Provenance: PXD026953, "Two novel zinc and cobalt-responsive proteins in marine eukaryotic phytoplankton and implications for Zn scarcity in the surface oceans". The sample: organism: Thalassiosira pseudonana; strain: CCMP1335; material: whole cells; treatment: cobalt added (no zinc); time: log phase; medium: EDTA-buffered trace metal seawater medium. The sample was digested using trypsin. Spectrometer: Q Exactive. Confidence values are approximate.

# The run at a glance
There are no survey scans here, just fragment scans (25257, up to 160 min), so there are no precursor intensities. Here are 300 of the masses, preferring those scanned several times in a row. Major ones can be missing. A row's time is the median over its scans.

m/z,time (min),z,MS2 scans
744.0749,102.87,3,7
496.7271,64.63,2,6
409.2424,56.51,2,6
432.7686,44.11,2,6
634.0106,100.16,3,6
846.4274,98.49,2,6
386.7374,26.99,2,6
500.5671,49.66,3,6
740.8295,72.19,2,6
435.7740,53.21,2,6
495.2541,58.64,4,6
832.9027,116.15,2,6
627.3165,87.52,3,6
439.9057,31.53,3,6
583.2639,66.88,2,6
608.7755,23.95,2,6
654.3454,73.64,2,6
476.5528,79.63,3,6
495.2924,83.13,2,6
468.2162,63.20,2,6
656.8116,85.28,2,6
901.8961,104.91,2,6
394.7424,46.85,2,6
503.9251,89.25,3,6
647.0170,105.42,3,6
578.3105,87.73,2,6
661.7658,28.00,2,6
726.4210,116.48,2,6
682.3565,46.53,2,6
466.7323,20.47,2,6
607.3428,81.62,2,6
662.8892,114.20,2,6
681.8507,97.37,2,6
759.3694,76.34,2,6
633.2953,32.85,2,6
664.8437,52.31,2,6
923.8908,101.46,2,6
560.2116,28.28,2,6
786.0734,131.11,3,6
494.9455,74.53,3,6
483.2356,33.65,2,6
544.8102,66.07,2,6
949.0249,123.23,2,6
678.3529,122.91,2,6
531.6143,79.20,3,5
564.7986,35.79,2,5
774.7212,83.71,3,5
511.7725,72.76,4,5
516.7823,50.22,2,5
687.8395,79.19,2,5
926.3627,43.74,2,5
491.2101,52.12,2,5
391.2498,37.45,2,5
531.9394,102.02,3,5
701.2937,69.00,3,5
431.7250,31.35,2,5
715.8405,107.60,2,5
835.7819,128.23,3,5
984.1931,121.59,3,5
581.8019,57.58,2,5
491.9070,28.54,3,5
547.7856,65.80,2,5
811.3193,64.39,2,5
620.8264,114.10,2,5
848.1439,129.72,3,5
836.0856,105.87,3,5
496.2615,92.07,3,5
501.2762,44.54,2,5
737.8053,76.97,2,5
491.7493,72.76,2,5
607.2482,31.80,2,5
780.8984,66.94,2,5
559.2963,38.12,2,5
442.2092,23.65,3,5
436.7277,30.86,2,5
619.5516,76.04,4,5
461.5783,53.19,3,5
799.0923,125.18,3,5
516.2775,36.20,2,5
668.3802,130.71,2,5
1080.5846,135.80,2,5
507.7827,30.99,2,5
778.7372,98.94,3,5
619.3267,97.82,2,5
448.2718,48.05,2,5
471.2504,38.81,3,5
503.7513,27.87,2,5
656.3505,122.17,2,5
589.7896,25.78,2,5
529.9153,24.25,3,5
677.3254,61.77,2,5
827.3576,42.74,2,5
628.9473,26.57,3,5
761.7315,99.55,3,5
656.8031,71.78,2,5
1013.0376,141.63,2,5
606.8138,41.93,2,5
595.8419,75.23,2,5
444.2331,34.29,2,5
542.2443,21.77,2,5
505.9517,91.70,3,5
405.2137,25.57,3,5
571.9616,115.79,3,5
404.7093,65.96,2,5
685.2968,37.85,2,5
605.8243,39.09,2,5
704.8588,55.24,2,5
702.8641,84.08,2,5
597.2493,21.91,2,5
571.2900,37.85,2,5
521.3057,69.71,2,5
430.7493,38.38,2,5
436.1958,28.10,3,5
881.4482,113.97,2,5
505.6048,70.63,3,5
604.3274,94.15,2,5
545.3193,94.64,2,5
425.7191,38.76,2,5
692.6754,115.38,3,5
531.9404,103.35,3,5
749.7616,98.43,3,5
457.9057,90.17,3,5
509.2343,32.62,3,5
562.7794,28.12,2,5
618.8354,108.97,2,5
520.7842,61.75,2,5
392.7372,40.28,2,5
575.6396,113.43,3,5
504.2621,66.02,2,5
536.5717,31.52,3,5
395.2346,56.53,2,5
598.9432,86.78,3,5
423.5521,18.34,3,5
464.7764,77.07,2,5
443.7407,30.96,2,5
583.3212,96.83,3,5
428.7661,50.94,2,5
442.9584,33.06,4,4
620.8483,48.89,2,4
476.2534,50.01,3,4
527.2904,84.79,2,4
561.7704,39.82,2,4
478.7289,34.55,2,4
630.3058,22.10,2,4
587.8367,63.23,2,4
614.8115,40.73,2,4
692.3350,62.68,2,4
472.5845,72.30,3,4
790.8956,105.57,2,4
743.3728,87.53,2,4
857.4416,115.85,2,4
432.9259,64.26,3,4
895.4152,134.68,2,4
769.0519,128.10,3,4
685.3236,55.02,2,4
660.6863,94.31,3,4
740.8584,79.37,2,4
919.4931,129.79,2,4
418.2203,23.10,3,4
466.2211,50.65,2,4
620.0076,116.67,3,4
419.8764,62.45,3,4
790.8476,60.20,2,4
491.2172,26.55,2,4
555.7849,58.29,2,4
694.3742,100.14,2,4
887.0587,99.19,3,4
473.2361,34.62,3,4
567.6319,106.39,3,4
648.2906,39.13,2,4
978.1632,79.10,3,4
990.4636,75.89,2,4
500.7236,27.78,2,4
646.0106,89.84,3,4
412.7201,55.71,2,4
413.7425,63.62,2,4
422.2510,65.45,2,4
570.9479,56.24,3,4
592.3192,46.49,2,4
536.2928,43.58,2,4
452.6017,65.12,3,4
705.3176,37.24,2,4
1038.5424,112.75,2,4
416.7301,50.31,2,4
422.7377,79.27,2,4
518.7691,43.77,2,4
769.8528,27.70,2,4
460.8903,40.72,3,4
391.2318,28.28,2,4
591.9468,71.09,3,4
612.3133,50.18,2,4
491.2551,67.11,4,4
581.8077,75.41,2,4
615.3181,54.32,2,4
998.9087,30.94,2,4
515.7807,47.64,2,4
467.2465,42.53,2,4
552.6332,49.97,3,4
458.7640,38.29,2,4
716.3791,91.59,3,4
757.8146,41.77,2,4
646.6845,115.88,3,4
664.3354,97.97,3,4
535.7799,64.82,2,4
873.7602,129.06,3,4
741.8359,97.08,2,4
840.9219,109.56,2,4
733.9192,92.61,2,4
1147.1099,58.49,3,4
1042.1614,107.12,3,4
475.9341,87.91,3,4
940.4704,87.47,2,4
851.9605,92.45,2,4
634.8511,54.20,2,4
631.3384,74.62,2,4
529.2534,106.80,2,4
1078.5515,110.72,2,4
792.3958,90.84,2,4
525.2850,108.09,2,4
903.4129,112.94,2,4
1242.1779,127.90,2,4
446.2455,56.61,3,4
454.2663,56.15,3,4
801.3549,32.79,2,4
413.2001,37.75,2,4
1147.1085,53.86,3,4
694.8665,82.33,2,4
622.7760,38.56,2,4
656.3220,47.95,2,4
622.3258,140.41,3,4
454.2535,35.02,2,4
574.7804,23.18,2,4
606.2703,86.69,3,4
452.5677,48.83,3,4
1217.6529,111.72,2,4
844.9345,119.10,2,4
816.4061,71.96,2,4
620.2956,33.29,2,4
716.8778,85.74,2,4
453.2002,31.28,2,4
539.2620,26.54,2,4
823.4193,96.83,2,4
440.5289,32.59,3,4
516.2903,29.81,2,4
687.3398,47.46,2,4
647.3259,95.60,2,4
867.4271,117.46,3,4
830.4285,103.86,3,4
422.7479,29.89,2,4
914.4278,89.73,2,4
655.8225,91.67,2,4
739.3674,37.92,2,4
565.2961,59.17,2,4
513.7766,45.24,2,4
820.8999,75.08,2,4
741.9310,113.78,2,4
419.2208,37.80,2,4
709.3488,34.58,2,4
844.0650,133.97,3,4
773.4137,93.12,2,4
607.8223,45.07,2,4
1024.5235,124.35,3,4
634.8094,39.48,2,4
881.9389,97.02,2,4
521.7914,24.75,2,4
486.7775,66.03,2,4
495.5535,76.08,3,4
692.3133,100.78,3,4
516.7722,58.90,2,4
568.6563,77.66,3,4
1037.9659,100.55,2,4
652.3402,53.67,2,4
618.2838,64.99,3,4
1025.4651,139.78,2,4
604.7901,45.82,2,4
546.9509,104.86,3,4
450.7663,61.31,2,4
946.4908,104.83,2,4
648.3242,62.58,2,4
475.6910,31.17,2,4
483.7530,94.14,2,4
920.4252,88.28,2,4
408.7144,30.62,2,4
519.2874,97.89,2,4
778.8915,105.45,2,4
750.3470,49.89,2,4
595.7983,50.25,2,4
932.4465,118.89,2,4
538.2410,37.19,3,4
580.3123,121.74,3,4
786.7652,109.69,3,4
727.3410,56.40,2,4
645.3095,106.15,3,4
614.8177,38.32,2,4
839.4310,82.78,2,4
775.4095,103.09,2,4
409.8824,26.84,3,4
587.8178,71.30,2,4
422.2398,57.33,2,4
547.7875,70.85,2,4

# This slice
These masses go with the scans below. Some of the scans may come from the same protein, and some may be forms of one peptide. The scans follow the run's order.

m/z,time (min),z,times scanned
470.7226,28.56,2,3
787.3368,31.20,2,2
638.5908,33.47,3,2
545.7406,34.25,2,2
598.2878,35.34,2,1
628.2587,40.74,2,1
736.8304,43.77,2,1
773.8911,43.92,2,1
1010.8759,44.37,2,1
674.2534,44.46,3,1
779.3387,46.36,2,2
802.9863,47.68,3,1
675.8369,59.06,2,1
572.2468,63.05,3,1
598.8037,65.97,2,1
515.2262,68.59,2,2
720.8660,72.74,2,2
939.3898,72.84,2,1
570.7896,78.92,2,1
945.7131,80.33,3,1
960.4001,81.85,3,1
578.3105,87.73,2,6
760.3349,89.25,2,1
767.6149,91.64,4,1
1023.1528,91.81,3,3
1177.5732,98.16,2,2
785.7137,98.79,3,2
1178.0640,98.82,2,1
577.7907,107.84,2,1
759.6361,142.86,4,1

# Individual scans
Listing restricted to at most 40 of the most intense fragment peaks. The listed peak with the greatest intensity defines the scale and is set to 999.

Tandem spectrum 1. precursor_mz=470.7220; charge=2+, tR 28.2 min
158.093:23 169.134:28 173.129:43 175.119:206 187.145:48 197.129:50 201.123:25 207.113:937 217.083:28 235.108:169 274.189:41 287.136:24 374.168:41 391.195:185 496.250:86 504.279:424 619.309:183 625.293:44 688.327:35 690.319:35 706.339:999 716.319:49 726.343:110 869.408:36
Leading candidate: YASLDESR (70%) / something unlisted (30%)
Explained peaks:
158.093 23 y1-NH3
169.134 28 unassigned
173.129 43 internal-SL-CO
175.119 206 y1
187.145 48 unassigned
197.129 50 unassigned
201.123 25 internal-SL
207.113 937 a2
217.083 28 internal-ES
235.108 169 b2
274.189 41 unassigned
287.136 24 unassigned
374.168 41 y3-NH3
391.195 185 y3
496.250 86 unassigned
504.279 424 unassigned
619.309 183 y5
625.293 44 unassigned
688.327 35 y6-H2O
690.319 35 unassigned
706.339 999 y6
716.319 49 unassigned
726.343 110 unassigned
869.408 36 unassigned

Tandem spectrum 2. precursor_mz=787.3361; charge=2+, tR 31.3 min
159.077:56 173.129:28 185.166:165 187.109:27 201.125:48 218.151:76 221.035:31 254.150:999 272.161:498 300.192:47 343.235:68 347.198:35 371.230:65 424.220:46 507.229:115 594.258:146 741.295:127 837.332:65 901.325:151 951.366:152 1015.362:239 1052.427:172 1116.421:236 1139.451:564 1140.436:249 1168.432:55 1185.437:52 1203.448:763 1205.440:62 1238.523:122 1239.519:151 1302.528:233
Leading candidate: ASIVSTNC[Carbamidomethyl]M[Oxidation]SC[Carbamidomethyl]EAK (99%)
Explained peaks:
159.077 56 b2
173.129 28 unassigned
185.166 165 unassigned
187.109 27 internal-VS
201.125 48 y2-NH3
218.151 76 y2
221.035 31 unassigned
254.150 999 b3-H2O
272.161 498 b3
300.192 47 internal-SIV
343.235 68 a4
347.198 35 y3
371.230 65 b4
424.220 46 unassigned
507.229 115 y4
594.258 146 y5
741.295 127 y6
837.332 65 y7-CH4SO
901.325 151 y7
951.366 152 y8-CH4SO
1015.362 239 y8
1052.427 172 unassigned
1116.421 236 y9
1139.451 564 y10-CH4SO
1140.436 249 unassigned
1168.432 55 unassigned
1185.437 52 y10-H2O
1203.448 763 y10
1205.440 62 unassigned
1238.523 122 y11-CH4SO
1239.519 151 y11-CH4SO 13C
1302.528 233 y11

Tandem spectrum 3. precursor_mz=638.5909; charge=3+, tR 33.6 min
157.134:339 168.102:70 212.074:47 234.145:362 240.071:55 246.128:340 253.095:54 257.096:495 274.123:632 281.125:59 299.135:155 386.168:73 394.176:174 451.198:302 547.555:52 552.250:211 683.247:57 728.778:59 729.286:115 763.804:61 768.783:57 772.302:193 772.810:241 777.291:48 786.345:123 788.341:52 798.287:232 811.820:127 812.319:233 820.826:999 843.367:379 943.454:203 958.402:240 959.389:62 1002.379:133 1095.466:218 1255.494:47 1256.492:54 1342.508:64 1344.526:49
Leading candidate: LC[Carbamidomethyl]PSNSC[Carbamidomethyl]HDGFSTGC[Carbamidomethyl]SK (99%)
Explained peaks:
157.134 339 unassigned
168.102 70 unassigned
212.074 47 unassigned
234.145 362 y2
240.071 55 unassigned
246.128 340 a2
253.095 54 internal-HD
257.096 495 unassigned
274.123 632 b2
281.125 59 internal-PSN-H2O
299.135 155 internal-PSN
386.168 73 internal-PSNS
394.176 174 y3
451.198 302 y4
547.555 52 y15+++
552.250 211 y5
683.247 57 unassigned
728.778 59 y13++
729.286 115 unassigned
763.804 61 unassigned
768.783 57 unassigned
772.302 193 y14++
772.810 241 y14++ 13C
777.291 48 unassigned
786.345 123 y7
788.341 52 unassigned
798.287 232 unassigned
811.820 127 y15-H2O++
812.319 233 y15-NH3++
820.826 999 y15++
843.367 379 y8
943.454 203 unassigned
958.402 240 y9
959.389 62 unassigned
1002.379 133 unassigned
1095.466 218 y10
1255.494 47 y11
1256.492 54 y11 13C
1342.508 64 y12
1344.526 49 b12-H2O

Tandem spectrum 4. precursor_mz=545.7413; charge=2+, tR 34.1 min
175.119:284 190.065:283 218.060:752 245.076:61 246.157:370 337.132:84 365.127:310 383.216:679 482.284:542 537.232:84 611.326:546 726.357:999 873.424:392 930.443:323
Leading candidate: C[Carbamidomethyl]GFDEVHAR (99%)
Explained peaks:
175.119 284 y1
190.065 283 a2
218.060 752 b2
245.076 61 internal-DE
246.157 370 y2
337.132 84 a3
365.127 310 b3
383.216 679 y3
482.284 542 y4
537.232 84 p-NH3++
611.326 546 y5
726.357 999 y6
873.424 392 y7
930.443 323 y8

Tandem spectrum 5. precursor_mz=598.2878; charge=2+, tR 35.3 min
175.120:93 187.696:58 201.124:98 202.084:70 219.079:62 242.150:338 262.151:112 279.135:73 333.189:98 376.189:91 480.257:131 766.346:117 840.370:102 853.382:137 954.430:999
Leading candidate: LQTSGNDFASR (99%)
Explained peaks:
175.120 93 y1
187.696 58 unassigned
201.124 98 unassigned
202.084 70 unassigned
219.079 62 unassigned
242.150 338 b2
262.151 112 y2
279.135 73 unassigned
333.189 98 y3
376.189 91 unassigned
480.257 131 y4
766.346 117 y7
840.370 102 unassigned
853.382 137 y8
954.430 999 y9

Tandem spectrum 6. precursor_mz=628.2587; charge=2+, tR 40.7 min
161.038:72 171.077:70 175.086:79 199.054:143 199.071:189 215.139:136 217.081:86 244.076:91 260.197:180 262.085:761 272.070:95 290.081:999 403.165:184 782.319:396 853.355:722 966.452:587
Leading candidate: C[Carbamidomethyl]EIASC[Carbamidomethyl]C[Carbamidomethyl]DLK (90%)
Explained peaks:
161.038 72 unassigned
171.077 70 unassigned
175.086 79 unassigned
199.054 143 unassigned
199.071 189 unassigned
215.139 136 unassigned
217.081 86 unassigned
244.076 91 unassigned
260.197 180 y2
262.085 761 a2
272.070 95 b2-H2O
290.081 999 b2
403.165 184 b3
782.319 396 y6
853.355 722 y7
966.452 587 unassigned

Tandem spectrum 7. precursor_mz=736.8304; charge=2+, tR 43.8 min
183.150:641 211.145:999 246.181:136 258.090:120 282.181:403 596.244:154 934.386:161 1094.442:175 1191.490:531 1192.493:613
Leading candidate: PLAPC[Carbamidomethyl]AEDEEDVK (90%)
Explained peaks:
183.150 641 a2
211.145 999 b2
246.181 136 y2
258.090 120 internal-PC[Carbamidomethyl]
282.181 403 b3
596.244 154 y10++
934.386 161 y8
1094.442 175 y9
1191.490 531 y10
1192.493 613 y10 13C

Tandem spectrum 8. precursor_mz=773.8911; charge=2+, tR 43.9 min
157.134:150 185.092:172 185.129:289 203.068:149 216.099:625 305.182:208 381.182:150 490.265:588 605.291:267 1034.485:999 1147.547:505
Leading candidate: LASQLDNTVDGQGTK (90%)
Explained peaks:
157.134 150 a2
185.092 172 unassigned
185.129 289 b2
203.068 149 unassigned
216.099 625 internal-SQ
305.182 208 y3
381.182 150 unassigned
490.265 588 y5
605.291 267 y6
1034.485 999 y10
1147.547 505 y11

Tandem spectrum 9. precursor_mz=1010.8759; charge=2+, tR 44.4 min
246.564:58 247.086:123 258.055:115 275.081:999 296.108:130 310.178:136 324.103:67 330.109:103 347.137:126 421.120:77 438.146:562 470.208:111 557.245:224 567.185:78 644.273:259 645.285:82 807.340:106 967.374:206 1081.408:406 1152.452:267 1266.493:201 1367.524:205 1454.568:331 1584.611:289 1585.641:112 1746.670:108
Leading candidate: NC[Carbamidomethyl]YESTNANC[Carbamidomethyl]YSSC[Carbamidomethyl]YK (99%)
Explained peaks:
246.564 58 unassigned
247.086 123 a2
258.055 115 b2-NH3
275.081 999 b2
296.108 130 internal-C[Carbamidomethyl]Y-CO
310.178 136 y2
324.103 67 internal-C[Carbamidomethyl]Y
330.109 103 unassigned
347.137 126 unassigned
421.120 77 b3-NH3
438.146 562 b3
470.208 111 y3
557.245 224 y4
567.185 78 b4
644.273 259 y5
645.285 82 unassigned
807.340 106 y6
967.374 206 y7
1081.408 406 y8
1152.452 267 y9
1266.493 201 y10
1367.524 205 y11
1454.568 331 y12
1584.611 289 unassigned
1585.641 112 unassigned
1746.670 108 y14

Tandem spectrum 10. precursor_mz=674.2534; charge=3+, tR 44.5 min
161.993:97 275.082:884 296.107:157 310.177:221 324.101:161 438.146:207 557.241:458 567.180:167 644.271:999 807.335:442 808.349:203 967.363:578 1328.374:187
Same neutral mass as scan 9, at another charge and at about the same time. Shared peaks include scan 9's b2, b3, b4, y2, y4, y5, y6 and y7.
Leading candidate: NC[Carbamidomethyl]YESTNANC[Carbamidomethyl]YSSC[Carbamidomethyl]YK (99%)
Explained peaks:
161.993 97 unassigned
275.082 884 b2
296.107 157 internal-C[Carbamidomethyl]Y-CO
310.177 221 y2
324.101 161 internal-C[Carbamidomethyl]Y
438.146 207 b3
557.241 458 y4
567.180 167 b4
644.271 999 y5
807.335 442 y6
808.349 203 unassigned
967.363 578 y7
1328.374 187 unassigned

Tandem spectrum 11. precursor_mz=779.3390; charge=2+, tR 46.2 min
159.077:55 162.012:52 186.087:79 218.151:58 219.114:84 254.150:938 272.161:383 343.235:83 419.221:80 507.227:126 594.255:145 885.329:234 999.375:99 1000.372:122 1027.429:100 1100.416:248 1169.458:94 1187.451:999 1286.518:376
Against scan 2, this peptide measures about 15.99 Da lighter. Recurring here: scan 2's b2, b3, y2, y4 and y5. Shifted by that mass: that scan's y7 to 885.329, y8 to 999.375, y9 to 1100.416, y10 to 1187.451, y11 to 1286.518.
Leading candidate: ASIVSTNC[Carbamidomethyl]MSC[Carbamidomethyl]EAK (99%)
Explained peaks:
159.077 55 b2
162.012 52 unassigned
186.087 79 unassigned
218.151 58 y2
219.114 84 unassigned
254.150 938 b3-H2O
272.161 383 b3
343.235 83 unassigned
419.221 80 unassigned
507.227 126 y4
594.255 145 y5
885.329 234 y7
999.375 99 y8
1000.372 122 y8 13C
1027.429 100 unassigned
1100.416 248 y9
1169.458 94 y10-H2O
1187.451 999 y10
1286.518 376 y11

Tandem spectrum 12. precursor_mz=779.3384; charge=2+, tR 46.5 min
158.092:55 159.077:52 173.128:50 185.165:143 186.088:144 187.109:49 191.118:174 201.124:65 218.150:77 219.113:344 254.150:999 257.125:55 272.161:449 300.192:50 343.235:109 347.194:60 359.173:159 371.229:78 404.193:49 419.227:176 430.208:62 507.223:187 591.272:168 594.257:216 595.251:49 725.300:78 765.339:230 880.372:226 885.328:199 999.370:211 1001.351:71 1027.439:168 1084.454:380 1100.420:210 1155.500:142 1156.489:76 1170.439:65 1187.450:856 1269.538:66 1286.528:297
Same precursor as scan 11 and at about the same time. Recurring here: that scan's y2, y4, y5, y7, y8, y9, y10 and y11.
Leading candidate: ASIVSTNC[Carbamidomethyl]MSC[Carbamidomethyl]EAK (99%)
Explained peaks:
158.092 55 unassigned
159.077 52 b2
173.128 50 unassigned
185.165 143 unassigned
186.088 144 unassigned
187.109 49 internal-VS
191.118 174 unassigned
201.124 65 y2-NH3
218.150 77 y2
219.113 344 unassigned
254.150 999 b3-H2O
257.125 55 unassigned
272.161 449 b3
300.192 50 internal-SIV
343.235 109 a4
347.194 60 y3
359.173 159 unassigned
371.229 78 b4
404.193 49 unassigned
419.227 176 unassigned
430.208 62 unassigned
507.223 187 y4
591.272 168 unassigned
594.257 216 y5
595.251 49 unassigned
725.300 78 y6
765.339 230 unassigned
880.372 226 unassigned
885.328 199 y7
999.370 211 y8
1001.351 71 unassigned
1027.439 168 unassigned
1084.454 380 unassigned
1100.420 210 y9
1155.500 142 unassigned
1156.489 76 unassigned
1170.439 65 unassigned
1187.450 856 y10
1269.538 66 unassigned
1286.528 297 y11
Likely co-fragmented peptide: FAANAGFDSSGDGGTGK [z=2] - b2 219.113, b4 404.193, y5 419.227, y7 591.272, y9 765.339, y10 880.372, y11 1027.439, y12 1084.454, y13 1155.500, y14 1269.538

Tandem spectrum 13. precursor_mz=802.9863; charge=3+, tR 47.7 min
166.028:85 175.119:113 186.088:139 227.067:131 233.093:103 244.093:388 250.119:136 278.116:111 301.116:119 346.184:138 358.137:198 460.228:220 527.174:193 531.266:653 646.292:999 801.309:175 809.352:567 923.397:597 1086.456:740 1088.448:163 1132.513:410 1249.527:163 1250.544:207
Leading candidate: EDANDANANQDYYNYDANGNR (99%)
Explained peaks:
166.028 85 unassigned
175.119 113 y1
186.088 139 internal-AN
227.067 131 b2-H2O
233.093 103 unassigned
244.093 388 internal-QD
250.119 136 internal-YN-CO
278.116 111 internal-YN
301.116 119 internal-DAN
346.184 138 y3
358.137 198 internal-NQD
460.228 220 y4
527.174 193 b5-H2O
531.266 653 y5
646.292 999 y6
801.309 175 b8
809.352 567 y7
923.397 597 y8
1086.456 740 y9
1088.448 163 unassigned
1132.513 410 unassigned
1249.527 163 y10
1250.544 207 unassigned

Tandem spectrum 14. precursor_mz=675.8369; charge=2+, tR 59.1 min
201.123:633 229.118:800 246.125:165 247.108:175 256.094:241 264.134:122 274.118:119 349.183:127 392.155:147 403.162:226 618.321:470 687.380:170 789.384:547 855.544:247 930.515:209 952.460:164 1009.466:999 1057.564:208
Leading candidate: DLIGYGNPATSSR (99%)
Explained peaks:
201.123 633 a2
229.118 800 b2
246.125 165 unassigned
247.108 175 unassigned
256.094 241 unassigned
264.134 122 unassigned
274.118 119 unassigned
349.183 127 y3
392.155 147 internal-GYGN
403.162 226 unassigned
618.321 470 y6
687.380 170 unassigned
789.384 547 y8
855.544 247 unassigned
930.515 209 unassigned
952.460 164 unassigned
1009.466 999 y10
1057.564 208 unassigned

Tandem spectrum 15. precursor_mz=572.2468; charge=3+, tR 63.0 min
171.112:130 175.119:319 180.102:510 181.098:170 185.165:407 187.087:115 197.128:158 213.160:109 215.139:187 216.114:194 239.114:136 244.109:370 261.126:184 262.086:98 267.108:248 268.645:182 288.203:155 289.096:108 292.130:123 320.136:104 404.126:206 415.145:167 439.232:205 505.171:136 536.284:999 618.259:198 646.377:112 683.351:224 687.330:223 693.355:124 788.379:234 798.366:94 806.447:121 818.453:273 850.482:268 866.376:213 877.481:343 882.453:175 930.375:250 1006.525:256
Leading candidate: ITC[Carbamidomethyl]QDPSDDFPTYR (90%)
Explained peaks:
171.112 130 unassigned
175.119 319 y1
180.102 510 unassigned
181.098 170 unassigned
185.165 407 unassigned
187.087 115 unassigned
197.128 158 b2-H2O
213.160 109 unassigned
215.139 187 b2
216.114 194 unassigned
239.114 136 unassigned
244.109 370 unassigned
261.126 184 unassigned
262.086 98 unassigned
267.108 248 unassigned
268.645 182 y4++
288.203 155 unassigned
289.096 108 unassigned
292.130 123 unassigned
320.136 104 unassigned
404.126 206 internal-C[Carbamidomethyl]QD
415.145 167 internal-DPSD
439.232 205 y3
505.171 136 internal-TC[Carbamidomethyl]QD
536.284 999 y4
618.259 198 b5
646.377 112 unassigned
683.351 224 y5
687.330 223 unassigned
693.355 124 unassigned
788.379 234 unassigned
798.366 94 unassigned
806.447 121 unassigned
818.453 273 unassigned
850.482 268 unassigned
866.376 213 unassigned
877.481 343 unassigned
882.453 175 unassigned
930.375 250 unassigned
1006.525 256 unassigned

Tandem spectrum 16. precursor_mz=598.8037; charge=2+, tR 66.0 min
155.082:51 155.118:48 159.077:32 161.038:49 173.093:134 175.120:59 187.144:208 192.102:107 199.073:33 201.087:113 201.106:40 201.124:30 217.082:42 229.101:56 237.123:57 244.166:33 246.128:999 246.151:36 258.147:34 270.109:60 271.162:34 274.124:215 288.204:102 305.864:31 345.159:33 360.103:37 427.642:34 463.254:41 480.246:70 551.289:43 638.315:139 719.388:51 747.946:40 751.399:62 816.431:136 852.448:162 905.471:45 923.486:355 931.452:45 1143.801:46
Leading candidate: C[Carbamidomethyl]IATISAGFEK (99%)
Explained peaks:
155.082 51 internal-AT-H2O
155.118 48 unassigned
159.077 32 internal-SA
161.038 49 unassigned
173.093 134 internal-AT
175.120 59 unassigned
187.144 208 unassigned
192.102 107 unassigned
199.073 33 unassigned
201.087 113 unassigned
201.106 40 unassigned
201.124 30 internal-IS
217.082 42 unassigned
229.101 56 unassigned
237.123 57 unassigned
244.166 33 unassigned
246.128 999 a2
246.151 36 unassigned
258.147 34 y2-H2O
270.109 60 unassigned
271.162 34 unassigned
274.124 215 b2
288.204 102 unassigned
305.864 31 unassigned
345.159 33 b3
360.103 37 unassigned
427.642 34 unassigned
463.254 41 unassigned
480.246 70 y4
551.289 43 y5
638.315 139 y6
719.388 51 unassigned
747.946 40 unassigned
751.399 62 y7
816.431 136 unassigned
852.448 162 y8
905.471 45 y9-H2O
923.486 355 y9
931.452 45 unassigned
1143.801 46 unassigned

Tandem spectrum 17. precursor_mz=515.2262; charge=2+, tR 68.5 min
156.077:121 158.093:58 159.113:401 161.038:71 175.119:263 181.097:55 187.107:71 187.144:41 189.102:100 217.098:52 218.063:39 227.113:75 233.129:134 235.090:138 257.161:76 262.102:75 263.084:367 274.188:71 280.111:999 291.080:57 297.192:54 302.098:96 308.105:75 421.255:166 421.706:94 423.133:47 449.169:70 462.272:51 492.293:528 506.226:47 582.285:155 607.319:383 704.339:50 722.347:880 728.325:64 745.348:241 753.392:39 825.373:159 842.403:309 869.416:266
Leading candidate: C[Carbamidomethyl]FDDAFVR (99%)
Explained peaks:
156.077 121 unassigned
158.093 58 y1-NH3
159.113 401 unassigned
161.038 71 unassigned
175.119 263 y1
181.097 55 unassigned
187.107 71 unassigned
187.144 41 unassigned
189.102 100 unassigned
217.098 52 unassigned
218.063 39 unassigned
227.113 75 unassigned
233.129 134 unassigned
235.090 138 unassigned
257.161 76 y2-NH3
262.102 75 unassigned
263.084 367 unassigned
274.188 71 y2
280.111 999 a2
291.080 57 unassigned
297.192 54 unassigned
302.098 96 internal-DDA
308.105 75 b2
421.255 166 y3
421.706 94 unassigned
423.133 47 b3
449.169 70 internal-FDDA
462.272 51 unassigned
492.293 528 y4
506.226 47 p-H2O++
582.285 155 unassigned
607.319 383 y5
704.339 50 y6-H2O
722.347 880 y6
728.325 64 unassigned
745.348 241 unassigned
753.392 39 unassigned
825.373 159 unassigned
842.403 309 unassigned
869.416 266 y7

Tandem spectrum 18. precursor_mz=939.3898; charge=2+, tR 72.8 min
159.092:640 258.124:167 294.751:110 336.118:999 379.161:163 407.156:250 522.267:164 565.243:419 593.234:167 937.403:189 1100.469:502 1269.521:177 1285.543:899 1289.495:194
Leading candidate: YGDAWGQYADNDNNFK (90%)
Explained peaks:
159.092 640 imm(W)
258.124 167 internal-AW
294.751 110 unassigned
336.118 999 b3
379.161 163 a4
407.156 250 b4
522.267 164 y4
565.243 419 a5
593.234 167 b5
937.403 189 y8
1100.469 502 y9
1269.521 177 unassigned
1285.543 899 y11
1289.495 194 unassigned

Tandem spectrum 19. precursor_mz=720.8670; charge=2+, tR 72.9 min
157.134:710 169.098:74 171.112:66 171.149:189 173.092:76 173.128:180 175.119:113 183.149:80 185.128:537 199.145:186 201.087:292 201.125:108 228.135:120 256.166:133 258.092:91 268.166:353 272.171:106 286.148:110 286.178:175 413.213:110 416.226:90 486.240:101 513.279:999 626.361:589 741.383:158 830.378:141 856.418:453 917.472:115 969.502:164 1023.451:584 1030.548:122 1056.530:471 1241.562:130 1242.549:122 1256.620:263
Leading candidate: AIAESLDDLPGSPR (99%)
Explained peaks:
157.134 710 a2
169.098 74 unassigned
171.112 66 unassigned
171.149 189 unassigned
173.092 76 internal-AE-CO
173.128 180 internal-SL-CO
175.119 113 y1
183.149 80 unassigned
185.128 537 b2
199.145 186 unassigned
201.087 292 internal-AE
201.125 108 internal-SL
228.135 120 unassigned
256.166 133 b3
258.092 91 unassigned
268.166 353 internal-LPG
272.171 106 y2
286.148 110 unassigned
286.178 175 unassigned
413.213 110 unassigned
416.226 90 y4
486.240 101 unassigned
513.279 999 y5
626.361 589 y6
741.383 158 y7
830.378 141 unassigned
856.418 453 y8
917.472 115 unassigned
969.502 164 y9
1023.451 584 unassigned
1030.548 122 unassigned
1056.530 471 y10
1241.562 130 unassigned
1242.549 122 unassigned
1256.620 263 y12

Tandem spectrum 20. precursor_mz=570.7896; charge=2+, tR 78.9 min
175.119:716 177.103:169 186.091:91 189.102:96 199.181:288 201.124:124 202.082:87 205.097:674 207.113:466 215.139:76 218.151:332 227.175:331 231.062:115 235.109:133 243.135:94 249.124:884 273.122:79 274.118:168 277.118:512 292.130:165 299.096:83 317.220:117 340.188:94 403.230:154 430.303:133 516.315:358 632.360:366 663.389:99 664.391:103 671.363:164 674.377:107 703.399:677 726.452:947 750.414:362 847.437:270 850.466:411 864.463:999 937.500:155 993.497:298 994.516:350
Leading candidate: FENSFILDR (99%)
Explained peaks:
175.119 716 y1
177.103 169 unassigned
186.091 91 unassigned
189.102 96 unassigned
199.181 288 unassigned
201.124 124 unassigned
202.082 87 unassigned
205.097 674 unassigned
207.113 466 unassigned
215.139 76 unassigned
218.151 332 unassigned
227.175 331 unassigned
231.062 115 unassigned
235.109 133 unassigned
243.135 94 unassigned
249.124 884 a2
273.122 79 y2-NH3
274.118 168 unassigned
277.118 512 b2
292.130 165 unassigned
299.096 83 unassigned
317.220 117 unassigned
340.188 94 unassigned
403.230 154 y3
430.303 133 unassigned
516.315 358 y4
632.360 366 unassigned
663.389 99 y5
664.391 103 unassigned
671.363 164 unassigned
674.377 107 unassigned
703.399 677 unassigned
726.452 947 unassigned
750.414 362 y6
847.437 270 y7-NH3
850.466 411 unassigned
864.463 999 y7
937.500 155 unassigned
993.497 298 y8
994.516 350 unassigned

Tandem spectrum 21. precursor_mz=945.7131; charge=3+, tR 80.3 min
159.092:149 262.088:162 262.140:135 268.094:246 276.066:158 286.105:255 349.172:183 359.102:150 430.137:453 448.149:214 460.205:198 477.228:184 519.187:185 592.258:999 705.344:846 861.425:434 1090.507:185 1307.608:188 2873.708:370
Leading candidate: DC[Carbamidomethyl]TAAWGDGFTC[Carbamidomethyl]ADTN[Deamidated]NDGVIDQSDK as its M+1 isotope (45%) / DC[Carbamidomethyl]TAAWGDGFTC[Carbamidomethyl]ADTNNDGVIDQSDK as its M+2 isotope (40%) / something unlisted (15%)
A deamidated peptide is hard to tell from a heavier isotope of the unmodified one.
Explained peaks under the best match:
159.092 149 imm(W)
262.088 162 internal-C[Carbamidomethyl]T
262.140 135 y2
268.094 246 unassigned
276.066 158 b2
286.105 255 unassigned
349.172 183 y3
359.102 150 b3-H2O
430.137 453 b4-H2O
448.149 214 b4
460.205 198 y4-NH3
477.228 184 y4
519.187 185 b5
592.258 999 y5
705.344 846 y6
861.425 434 y8
1090.507 185 y10
1307.608 188 unassigned
2873.708 370 unassigned

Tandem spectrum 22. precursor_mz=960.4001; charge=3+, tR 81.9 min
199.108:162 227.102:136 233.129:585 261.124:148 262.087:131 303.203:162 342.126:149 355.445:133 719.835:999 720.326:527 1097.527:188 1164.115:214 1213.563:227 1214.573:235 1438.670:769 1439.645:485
Leading candidate: C[Carbamidomethyl]ETNMNSEDVPYPEDGAC[Carbamidomethyl]TYIEGVK as its M+1 isotope (55%) / something unlisted (45%)
Explained peaks:
199.108 162 internal-PE-CO
227.102 136 internal-PE
233.129 585 internal-PY-CO
261.124 148 internal-PY
262.087 131 a2
303.203 162 y3
342.126 149 unassigned
355.445 133 unassigned
719.835 999 y13++
720.326 527 unassigned
1097.527 188 y10
1164.115 214 unassigned
1213.563 227 unassigned
1214.573 235 unassigned
1438.670 769 y13
1439.645 485 unassigned

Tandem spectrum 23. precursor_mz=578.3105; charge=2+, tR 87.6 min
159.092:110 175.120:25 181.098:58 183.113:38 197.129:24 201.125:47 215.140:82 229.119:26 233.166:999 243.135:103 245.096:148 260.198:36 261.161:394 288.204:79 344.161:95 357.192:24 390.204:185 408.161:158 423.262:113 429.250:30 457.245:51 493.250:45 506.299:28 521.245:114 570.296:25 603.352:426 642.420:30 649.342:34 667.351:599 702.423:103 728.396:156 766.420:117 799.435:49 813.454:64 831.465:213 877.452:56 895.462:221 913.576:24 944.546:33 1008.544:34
Leading candidate: FLEVPM[Oxidation]YLK (99%)
Explained peaks:
159.092 110 unassigned
175.120 25 unassigned
181.098 58 unassigned
183.113 38 unassigned
197.129 24 internal-VP
201.125 47 internal-EV-CO
215.140 82 internal-LE-CO
229.119 26 internal-EV
233.166 999 a2
243.135 103 internal-LE
245.096 148 internal-PM[Oxidation]
260.198 36 y2
261.161 394 b2
288.204 79 unassigned
344.161 95 unassigned
357.192 24 unassigned
390.204 185 b3
408.161 158 internal-PM[Oxidation]Y
423.262 113 y3
429.250 30 unassigned
457.245 51 unassigned
493.250 45 unassigned
506.299 28 y4-CH4SO
521.245 114 internal-PM[Oxidation]YL
570.296 25 y4
603.352 426 y5-CH4SO
642.420 30 unassigned
649.342 34 unassigned
667.351 599 y5
702.423 103 y6-CH4SO
728.396 156 unassigned
766.420 117 y6
799.435 49 unassigned
813.454 64 unassigned
831.465 213 y7-CH4SO
877.452 56 y7-H2O
895.462 221 y7
913.576 24 unassigned
944.546 33 y8-CH4SO
1008.544 34 y8

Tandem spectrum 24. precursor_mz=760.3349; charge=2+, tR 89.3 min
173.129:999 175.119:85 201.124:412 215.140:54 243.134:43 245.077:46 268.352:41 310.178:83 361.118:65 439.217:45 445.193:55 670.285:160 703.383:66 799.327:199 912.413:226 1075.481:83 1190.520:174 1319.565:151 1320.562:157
Leading candidate: SLEDYLEC[Carbamidomethyl]AEYK (99%)
Explained peaks:
173.129 999 a2
175.119 85 unassigned
201.124 412 b2
215.140 54 internal-LE-CO
243.134 43 internal-LE
245.077 46 internal-ED
268.352 41 unassigned
310.178 83 y2
361.118 65 internal-EC[Carbamidomethyl]A
439.217 45 y3
445.193 55 b4
670.285 160 y5
703.383 66 unassigned
799.327 199 y6
912.413 226 y7
1075.481 83 y8
1190.520 174 y9
1319.565 151 y10
1320.562 157 y10 13C

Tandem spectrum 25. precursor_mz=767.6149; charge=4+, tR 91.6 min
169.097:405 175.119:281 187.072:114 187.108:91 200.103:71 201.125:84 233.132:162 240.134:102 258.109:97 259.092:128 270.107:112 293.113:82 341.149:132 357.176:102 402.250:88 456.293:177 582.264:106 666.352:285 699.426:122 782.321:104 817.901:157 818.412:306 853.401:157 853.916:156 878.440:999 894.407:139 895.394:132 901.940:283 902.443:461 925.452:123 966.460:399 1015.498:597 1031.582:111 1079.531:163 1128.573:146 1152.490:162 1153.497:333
Leading candidate: YPENYNIEELPAAGQSYIHPDTYVQR (90%)
Explained peaks:
169.097 405 internal-PA
175.119 281 y1
187.072 114 unassigned
187.108 91 unassigned
200.103 71 internal-AAG
201.125 84 unassigned
233.132 162 a2
240.134 102 internal-PAA
258.109 97 unassigned
259.092 128 internal-EE
270.107 112 unassigned
293.113 82 unassigned
341.149 132 internal-PEN
357.176 102 internal-NIE
402.250 88 y3
456.293 177 unassigned
582.264 106 unassigned
666.352 285 y5
699.426 122 unassigned
782.321 104 unassigned
817.901 157 y14++
818.412 306 unassigned
853.401 157 unassigned
853.916 156 unassigned
878.440 999 y7
894.407 139 b7
895.394 132 unassigned
901.940 283 y16++
902.443 461 y16++ 13C
925.452 123 unassigned
966.460 399 unassigned
1015.498 597 y8
1031.582 111 unassigned
1079.531 163 unassigned
1128.573 146 y9
1152.490 162 b9
1153.497 333 unassigned

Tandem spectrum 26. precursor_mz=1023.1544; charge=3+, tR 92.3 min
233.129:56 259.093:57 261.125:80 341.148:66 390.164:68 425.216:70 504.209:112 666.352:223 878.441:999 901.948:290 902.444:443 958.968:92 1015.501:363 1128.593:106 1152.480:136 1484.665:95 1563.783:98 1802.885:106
The same neutral mass as scan 25, at another charge. Recurring here: scan 25's b9, y5, y7, y8, y9 and y16++.
Leading candidate: YPENYNIEELPAAGQSYIHPDTYVQR (90%)
Explained peaks:
233.129 56 a2
259.093 57 internal-EE
261.125 80 b2
341.148 66 internal-PEN
390.164 68 b3
425.216 70 internal-PAAGQ
504.209 112 b4
666.352 223 y5
878.441 999 y7
901.948 290 y16++
902.444 443 y16++ 13C
958.968 92 unassigned
1015.501 363 y8
1128.593 106 y9
1152.480 136 b9
1484.665 95 unassigned
1563.783 98 y13
1802.885 106 y16

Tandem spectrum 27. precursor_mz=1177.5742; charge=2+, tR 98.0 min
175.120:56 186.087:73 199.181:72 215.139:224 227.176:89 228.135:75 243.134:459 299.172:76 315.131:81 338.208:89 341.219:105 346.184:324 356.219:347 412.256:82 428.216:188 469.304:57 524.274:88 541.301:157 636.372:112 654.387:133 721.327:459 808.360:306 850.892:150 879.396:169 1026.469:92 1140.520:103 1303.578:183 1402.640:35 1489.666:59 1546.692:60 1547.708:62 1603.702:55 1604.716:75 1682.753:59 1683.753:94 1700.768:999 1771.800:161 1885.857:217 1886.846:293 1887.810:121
Leading candidate: EILINAPGGSVYNFASPYDNGR (99%)
Explained peaks:
175.120 56 y1
186.087 73 internal-NA
199.181 72 internal-IL-CO
215.139 224 a2
227.176 89 internal-IL
228.135 75 internal-IN
243.134 459 b2
299.172 76 internal-INA
315.131 81 unassigned
338.208 89 b3-H2O
341.219 105 internal-LIN
346.184 324 y3
356.219 347 b3
412.256 82 internal-LINA
428.216 188 unassigned
469.304 57 b4
524.274 88 unassigned
541.301 157 unassigned
636.372 112 b6-H2O
654.387 133 b6
721.327 459 y6
808.360 306 y7
850.892 150 y16++
879.396 169 y8
1026.469 92 y9
1140.520 103 y10
1303.578 183 y11
1402.640 35 y12
1489.666 59 y13
1546.692 60 y14
1547.708 62 y14 13C
1603.702 55 y15
1604.716 75 y15 13C
1682.753 59 y16-H2O
1683.753 94 y16-NH3
1700.768 999 y16
1771.800 161 y17
1885.857 217 y18
1886.846 293 y18 13C
1887.810 121 unassigned

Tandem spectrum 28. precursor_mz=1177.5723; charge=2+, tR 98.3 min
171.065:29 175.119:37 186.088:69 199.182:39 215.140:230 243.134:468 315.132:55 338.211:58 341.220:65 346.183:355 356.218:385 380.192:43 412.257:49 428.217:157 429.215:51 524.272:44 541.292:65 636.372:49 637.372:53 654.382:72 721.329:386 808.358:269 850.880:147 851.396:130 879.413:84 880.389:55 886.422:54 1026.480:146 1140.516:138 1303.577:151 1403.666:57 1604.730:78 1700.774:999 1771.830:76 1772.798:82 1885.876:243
Same precursor as scan 27 and at about the same time. Recurring here: that scan's y8, y9, y10, y11, y16, y16++, y17 and y18.
Leading candidate: EILINAPGGSVYNFASPYDNGR (99%)
Explained peaks:
171.065 29 unassigned
175.119 37 y1
186.088 69 internal-NA
199.182 39 unassigned
215.140 230 a2
243.134 468 b2
315.132 55 unassigned
338.211 58 b3-H2O
341.220 65 internal-LIN
346.183 355 y3
356.218 385 b3
380.192 43 unassigned
412.257 49 internal-LINA
428.217 157 unassigned
429.215 51 unassigned
524.272 44 unassigned
541.292 65 unassigned
636.372 49 b6-H2O
637.372 53 unassigned
654.382 72 b6
721.329 386 y6
808.358 269 y7
850.880 147 y16++
851.396 130 unassigned
879.413 84 y8
880.389 55 unassigned
886.422 54 y17++
1026.480 146 y9
1140.516 138 y10
1303.577 151 y11
1403.666 57 unassigned
1604.730 78 unassigned
1700.774 999 y16
1771.830 76 y17
1772.798 82 unassigned
1885.876 243 y18

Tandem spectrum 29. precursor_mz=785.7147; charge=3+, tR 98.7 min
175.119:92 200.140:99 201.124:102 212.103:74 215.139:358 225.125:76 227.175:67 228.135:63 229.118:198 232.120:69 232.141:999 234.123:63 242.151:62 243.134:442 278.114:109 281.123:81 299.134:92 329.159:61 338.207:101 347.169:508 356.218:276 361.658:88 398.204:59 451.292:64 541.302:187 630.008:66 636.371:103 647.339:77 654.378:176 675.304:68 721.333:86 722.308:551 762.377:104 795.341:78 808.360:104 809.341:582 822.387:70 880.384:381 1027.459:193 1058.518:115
Against scan 27, the neutral mass is about 0.99 Da heavier. Shared peaks include that scan's b2, b3, b6 and y1. Moved by the same mass: that scan's y3 to 347.169, y6 to 722.308, y7 to 809.341, y8 to 880.384, y9 to 1027.459.
Leading candidate: EILINAPGGSVYNFASPYDN[Deamidated]GR (90%)
Explained peaks:
175.119 92 y1
200.140 99 internal-IN-CO
201.124 102 unassigned
212.103 74 internal-PGG
215.139 358 a2
225.125 76 b2-H2O
227.175 67 internal-IL
228.135 63 internal-IN
229.118 198 unassigned
232.120 69 unassigned
232.141 999 y2
234.123 63 unassigned
242.151 62 unassigned
243.134 442 b2
278.114 109 internal-YN
281.123 81 unassigned
299.134 92 internal-PGGS
329.159 61 y3-H2O
338.207 101 b3-H2O
347.169 508 y3
356.218 276 b3
361.658 88 y6++
398.204 59 internal-PGGSV
451.292 64 b4-H2O
541.302 187 unassigned
630.008 66 unassigned
636.371 103 b6-H2O
647.339 77 unassigned
654.378 176 b6
675.304 68 unassigned
721.333 86 unassigned
722.308 551 y6
762.377 104 unassigned
795.341 78 unassigned
808.360 104 unassigned
809.341 582 y7
822.387 70 unassigned
880.384 381 y8
1027.459 193 y9
1058.518 115 unassigned

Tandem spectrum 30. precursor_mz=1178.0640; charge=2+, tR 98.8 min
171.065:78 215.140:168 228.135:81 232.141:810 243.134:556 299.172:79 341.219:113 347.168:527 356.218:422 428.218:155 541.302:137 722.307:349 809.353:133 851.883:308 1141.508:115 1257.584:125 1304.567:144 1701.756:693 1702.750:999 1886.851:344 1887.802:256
The same neutral mass as scan 29, at another charge and at about the same time. Recurring here: scan 29's b2, b3, y2, y3, y6 and y7.
Leading candidate: EILINAPGGSVYNFASPYDN[Deamidated]GR (90%)
Explained peaks:
171.065 78 unassigned
215.140 168 a2
228.135 81 internal-IN
232.141 810 y2
243.134 556 b2
299.172 79 internal-INA
341.219 113 internal-LIN
347.168 527 y3
356.218 422 b3
428.218 155 unassigned
541.302 137 unassigned
722.307 349 y6
809.353 133 y7
851.883 308 unassigned
1141.508 115 y10
1257.584 125 unassigned
1304.567 144 y11
1701.756 693 y16
1702.750 999 y16 13C
1886.851 344 y18
1887.802 256 unassigned

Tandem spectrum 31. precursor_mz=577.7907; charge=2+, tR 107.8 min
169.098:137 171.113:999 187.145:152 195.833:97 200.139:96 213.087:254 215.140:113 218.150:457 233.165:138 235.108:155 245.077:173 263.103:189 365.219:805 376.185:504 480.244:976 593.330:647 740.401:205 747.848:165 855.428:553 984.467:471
Leading candidate: GLEDFIDFAK (99%)
Explained peaks:
169.098 137 unassigned
171.113 999 b2
187.145 152 unassigned
195.833 97 unassigned
200.139 96 y2-H2O
213.087 254 unassigned
215.140 113 unassigned
218.150 457 y2
233.165 138 unassigned
235.108 155 internal-DF-CO
245.077 173 internal-ED
263.103 189 internal-DF
365.219 805 y3
376.185 504 internal-DFI
480.244 976 y4
593.330 647 y5
740.401 205 y6
747.848 165 unassigned
855.428 553 y7
984.467 471 y8

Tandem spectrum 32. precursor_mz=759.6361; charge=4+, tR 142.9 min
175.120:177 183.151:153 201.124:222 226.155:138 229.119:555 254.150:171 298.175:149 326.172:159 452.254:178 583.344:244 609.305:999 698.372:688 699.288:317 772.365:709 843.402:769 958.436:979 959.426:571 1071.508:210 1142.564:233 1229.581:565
Leading candidate: IDPLSTAIAPGVNTDDLLSALDAYGETFR (90%)
Explained peaks:
175.120 177 y1
183.151 153 unassigned
201.124 222 a2
226.155 138 unassigned
229.119 555 b2
254.150 171 internal-PGV
298.175 149 a3
326.172 159 b3
452.254 178 unassigned
583.344 244 internal-PLSTAI
609.305 999 y5
698.372 688 b7
699.288 317 unassigned
772.365 709 y6
843.402 769 y7
958.436 979 y8
959.426 571 unassigned
1071.508 210 y9
1142.564 233 y10
1229.581 565 y11

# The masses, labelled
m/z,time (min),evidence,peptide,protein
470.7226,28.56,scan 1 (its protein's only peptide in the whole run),YASLDESR (uncertain),"Uncharacterized protein (B8CGI8), if the peptide is right (rests on one peptide)"
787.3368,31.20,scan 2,ASIVSTNC[Carbamidomethyl]M[Oxidation]SC[Carbamidomethyl]EAK,Uncharacterized protein (B8C3T7)
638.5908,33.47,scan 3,LC[Carbamidomethyl]PSNSC[Carbamidomethyl]HDGFSTGC[Carbamidomethyl]SK,Uncharacterized protein (B8C3T7)
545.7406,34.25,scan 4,C[Carbamidomethyl]GFDEVHAR,Chitin-binding type-1 domain-containing protein (B5YLV4)
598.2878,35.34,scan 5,LQTSGNDFASR,Coatomer COPII (B8CC85)
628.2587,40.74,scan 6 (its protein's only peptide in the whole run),C[Carbamidomethyl]EIASC[Carbamidomethyl]C[Carbamidomethyl]DLK,Uncharacterized protein (B5YN45) (rests on one peptide)
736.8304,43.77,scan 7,PLAPC[Carbamidomethyl]AEDEEDVK,Coatomer COPII (B8CC85)
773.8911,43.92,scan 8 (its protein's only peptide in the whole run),LASQLDNTVDGQGTK,Late endosomal/lysosomal adaptor and MAPK and MTOR activator 5 (B8BWM9) (rests on one peptide)
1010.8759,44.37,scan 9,NC[Carbamidomethyl]YESTNANC[Carbamidomethyl]YSSC[Carbamidomethyl]YK,Uncharacterized protein (B8C3T7)
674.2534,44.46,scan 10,NC[Carbamidomethyl]YESTNANC[Carbamidomethyl]YSSC[Carbamidomethyl]YK,Uncharacterized protein (B8C3T7)
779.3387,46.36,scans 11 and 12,ASIVSTNC[Carbamidomethyl]MSC[Carbamidomethyl]EAK,Uncharacterized protein (B8C3T7)
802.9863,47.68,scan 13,EDANDANANQDYYNYDANGNR,Uncharacterized protein (B8C3T7)
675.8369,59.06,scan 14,DLIGYGNPATSSR,CDA1
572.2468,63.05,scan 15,ITC[Carbamidomethyl]QDPSDDFPTYR,Chitin-binding type-1 domain-containing protein (B5YLV4)
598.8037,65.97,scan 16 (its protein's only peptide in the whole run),C[Carbamidomethyl]IATISAGFEK,Aminoglycoside phosphotransferase domain-containing protein (B8CG92) (rests on one peptide)
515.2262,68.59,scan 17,C[Carbamidomethyl]FDDAFVR,Chitin-binding type-1 domain-containing protein (B5YLV4)
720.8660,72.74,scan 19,AIAESLDDLPGSPR,Coatomer COPII (B8CC85)
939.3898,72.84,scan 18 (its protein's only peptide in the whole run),YGDAWGQYADNDNNFK,Uncharacterized protein (B8BVA1) (rests on one peptide)
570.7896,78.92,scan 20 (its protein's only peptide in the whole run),FENSFILDR,Low molecular weight heat shock protein (B8BX58) (rests on one peptide)
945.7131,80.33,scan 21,DC[Carbamidomethyl]TAAWGDGFTC[Carbamidomethyl]ADTN[Deamidated]NDGVIDQSDK as its M+1 isotope (uncertain),Chitin-binding type-1 domain-containing protein (B5YLV4)
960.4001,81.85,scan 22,C[Carbamidomethyl]ETNMNSEDVPYPEDGAC[Carbamidomethyl]TYIEGVK as its M+1 isotope (uncertain),"Uncharacterized protein (B8C3T7), if the peptide is right"
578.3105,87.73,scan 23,FLEVPM[Oxidation]YLK,Chitin-binding type-1 domain-containing protein (B5YLV4)
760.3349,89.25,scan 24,SLEDYLEC[Carbamidomethyl]AEYK,Uncharacterized protein (B8C3T7)
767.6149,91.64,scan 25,YPENYNIEELPAAGQSYIHPDTYVQR,Chitin-binding type-1 domain-containing protein (B5YLV4)
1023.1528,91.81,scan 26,YPENYNIEELPAAGQSYIHPDTYVQR,Chitin-binding type-1 domain-containing protein (B5YLV4)
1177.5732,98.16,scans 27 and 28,EILINAPGGSVYNFASPYDNGR,Chitin-binding type-1 domain-containing protein (B5YLV4)
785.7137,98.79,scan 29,EILINAPGGSVYNFASPYDN[Deamidated]GR,Chitin-binding type-1 domain-containing protein (B5YLV4)
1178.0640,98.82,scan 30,EILINAPGGSVYNFASPYDN[Deamidated]GR,Chitin-binding type-1 domain-containing protein (B5YLV4)
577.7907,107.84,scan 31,GLEDFIDFAK,CDA1
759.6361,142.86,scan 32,IDPLSTAIAPGVNTDDLLSALDAYGETFR,Chitin-binding type-1 domain-containing protein (B5YLV4)

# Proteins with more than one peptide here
- Scans 2, 3, 9, 10, 11, 12, 13 and 24: 5 peptides of Uncharacterized protein (THAPSDRAFT_268958, B8C3T7, Thalassiosira pseudonana). These scans cover residues 117-133, 171-186, 216-227 and 284-318 of its 423 residues. Scan 22 may belong here too.
- Scans 4, 15, 17, 21, 23, 25, 26, 27, 28, 29, 30 and 32: 8 peptides of Chitin-binding type-1 domain-containing protein (THAPS_12594, B5YLV4, Thalassiosira pseudonana). These scans cover residues 25-53, 86-111, 121-134, 195-203, 237-258, 425-458 and 799-807 of its 862 residues.
- Scans 5, 7 and 19: 3 peptides of Coatomer COPII (THAPSDRAFT_269747, B8CC85, Thalassiosira pseudonana). These scans cover residues 137-149, 260-273 and 764-774 of its 831 residues.
- Scans 14 and 31: 2 peptides of Chitooligosaccharide deacetylase (CDA1, B8C978, Thalassiosira pseudonana). These scans cover residues 2-14 and 270-279 of its 303 residues.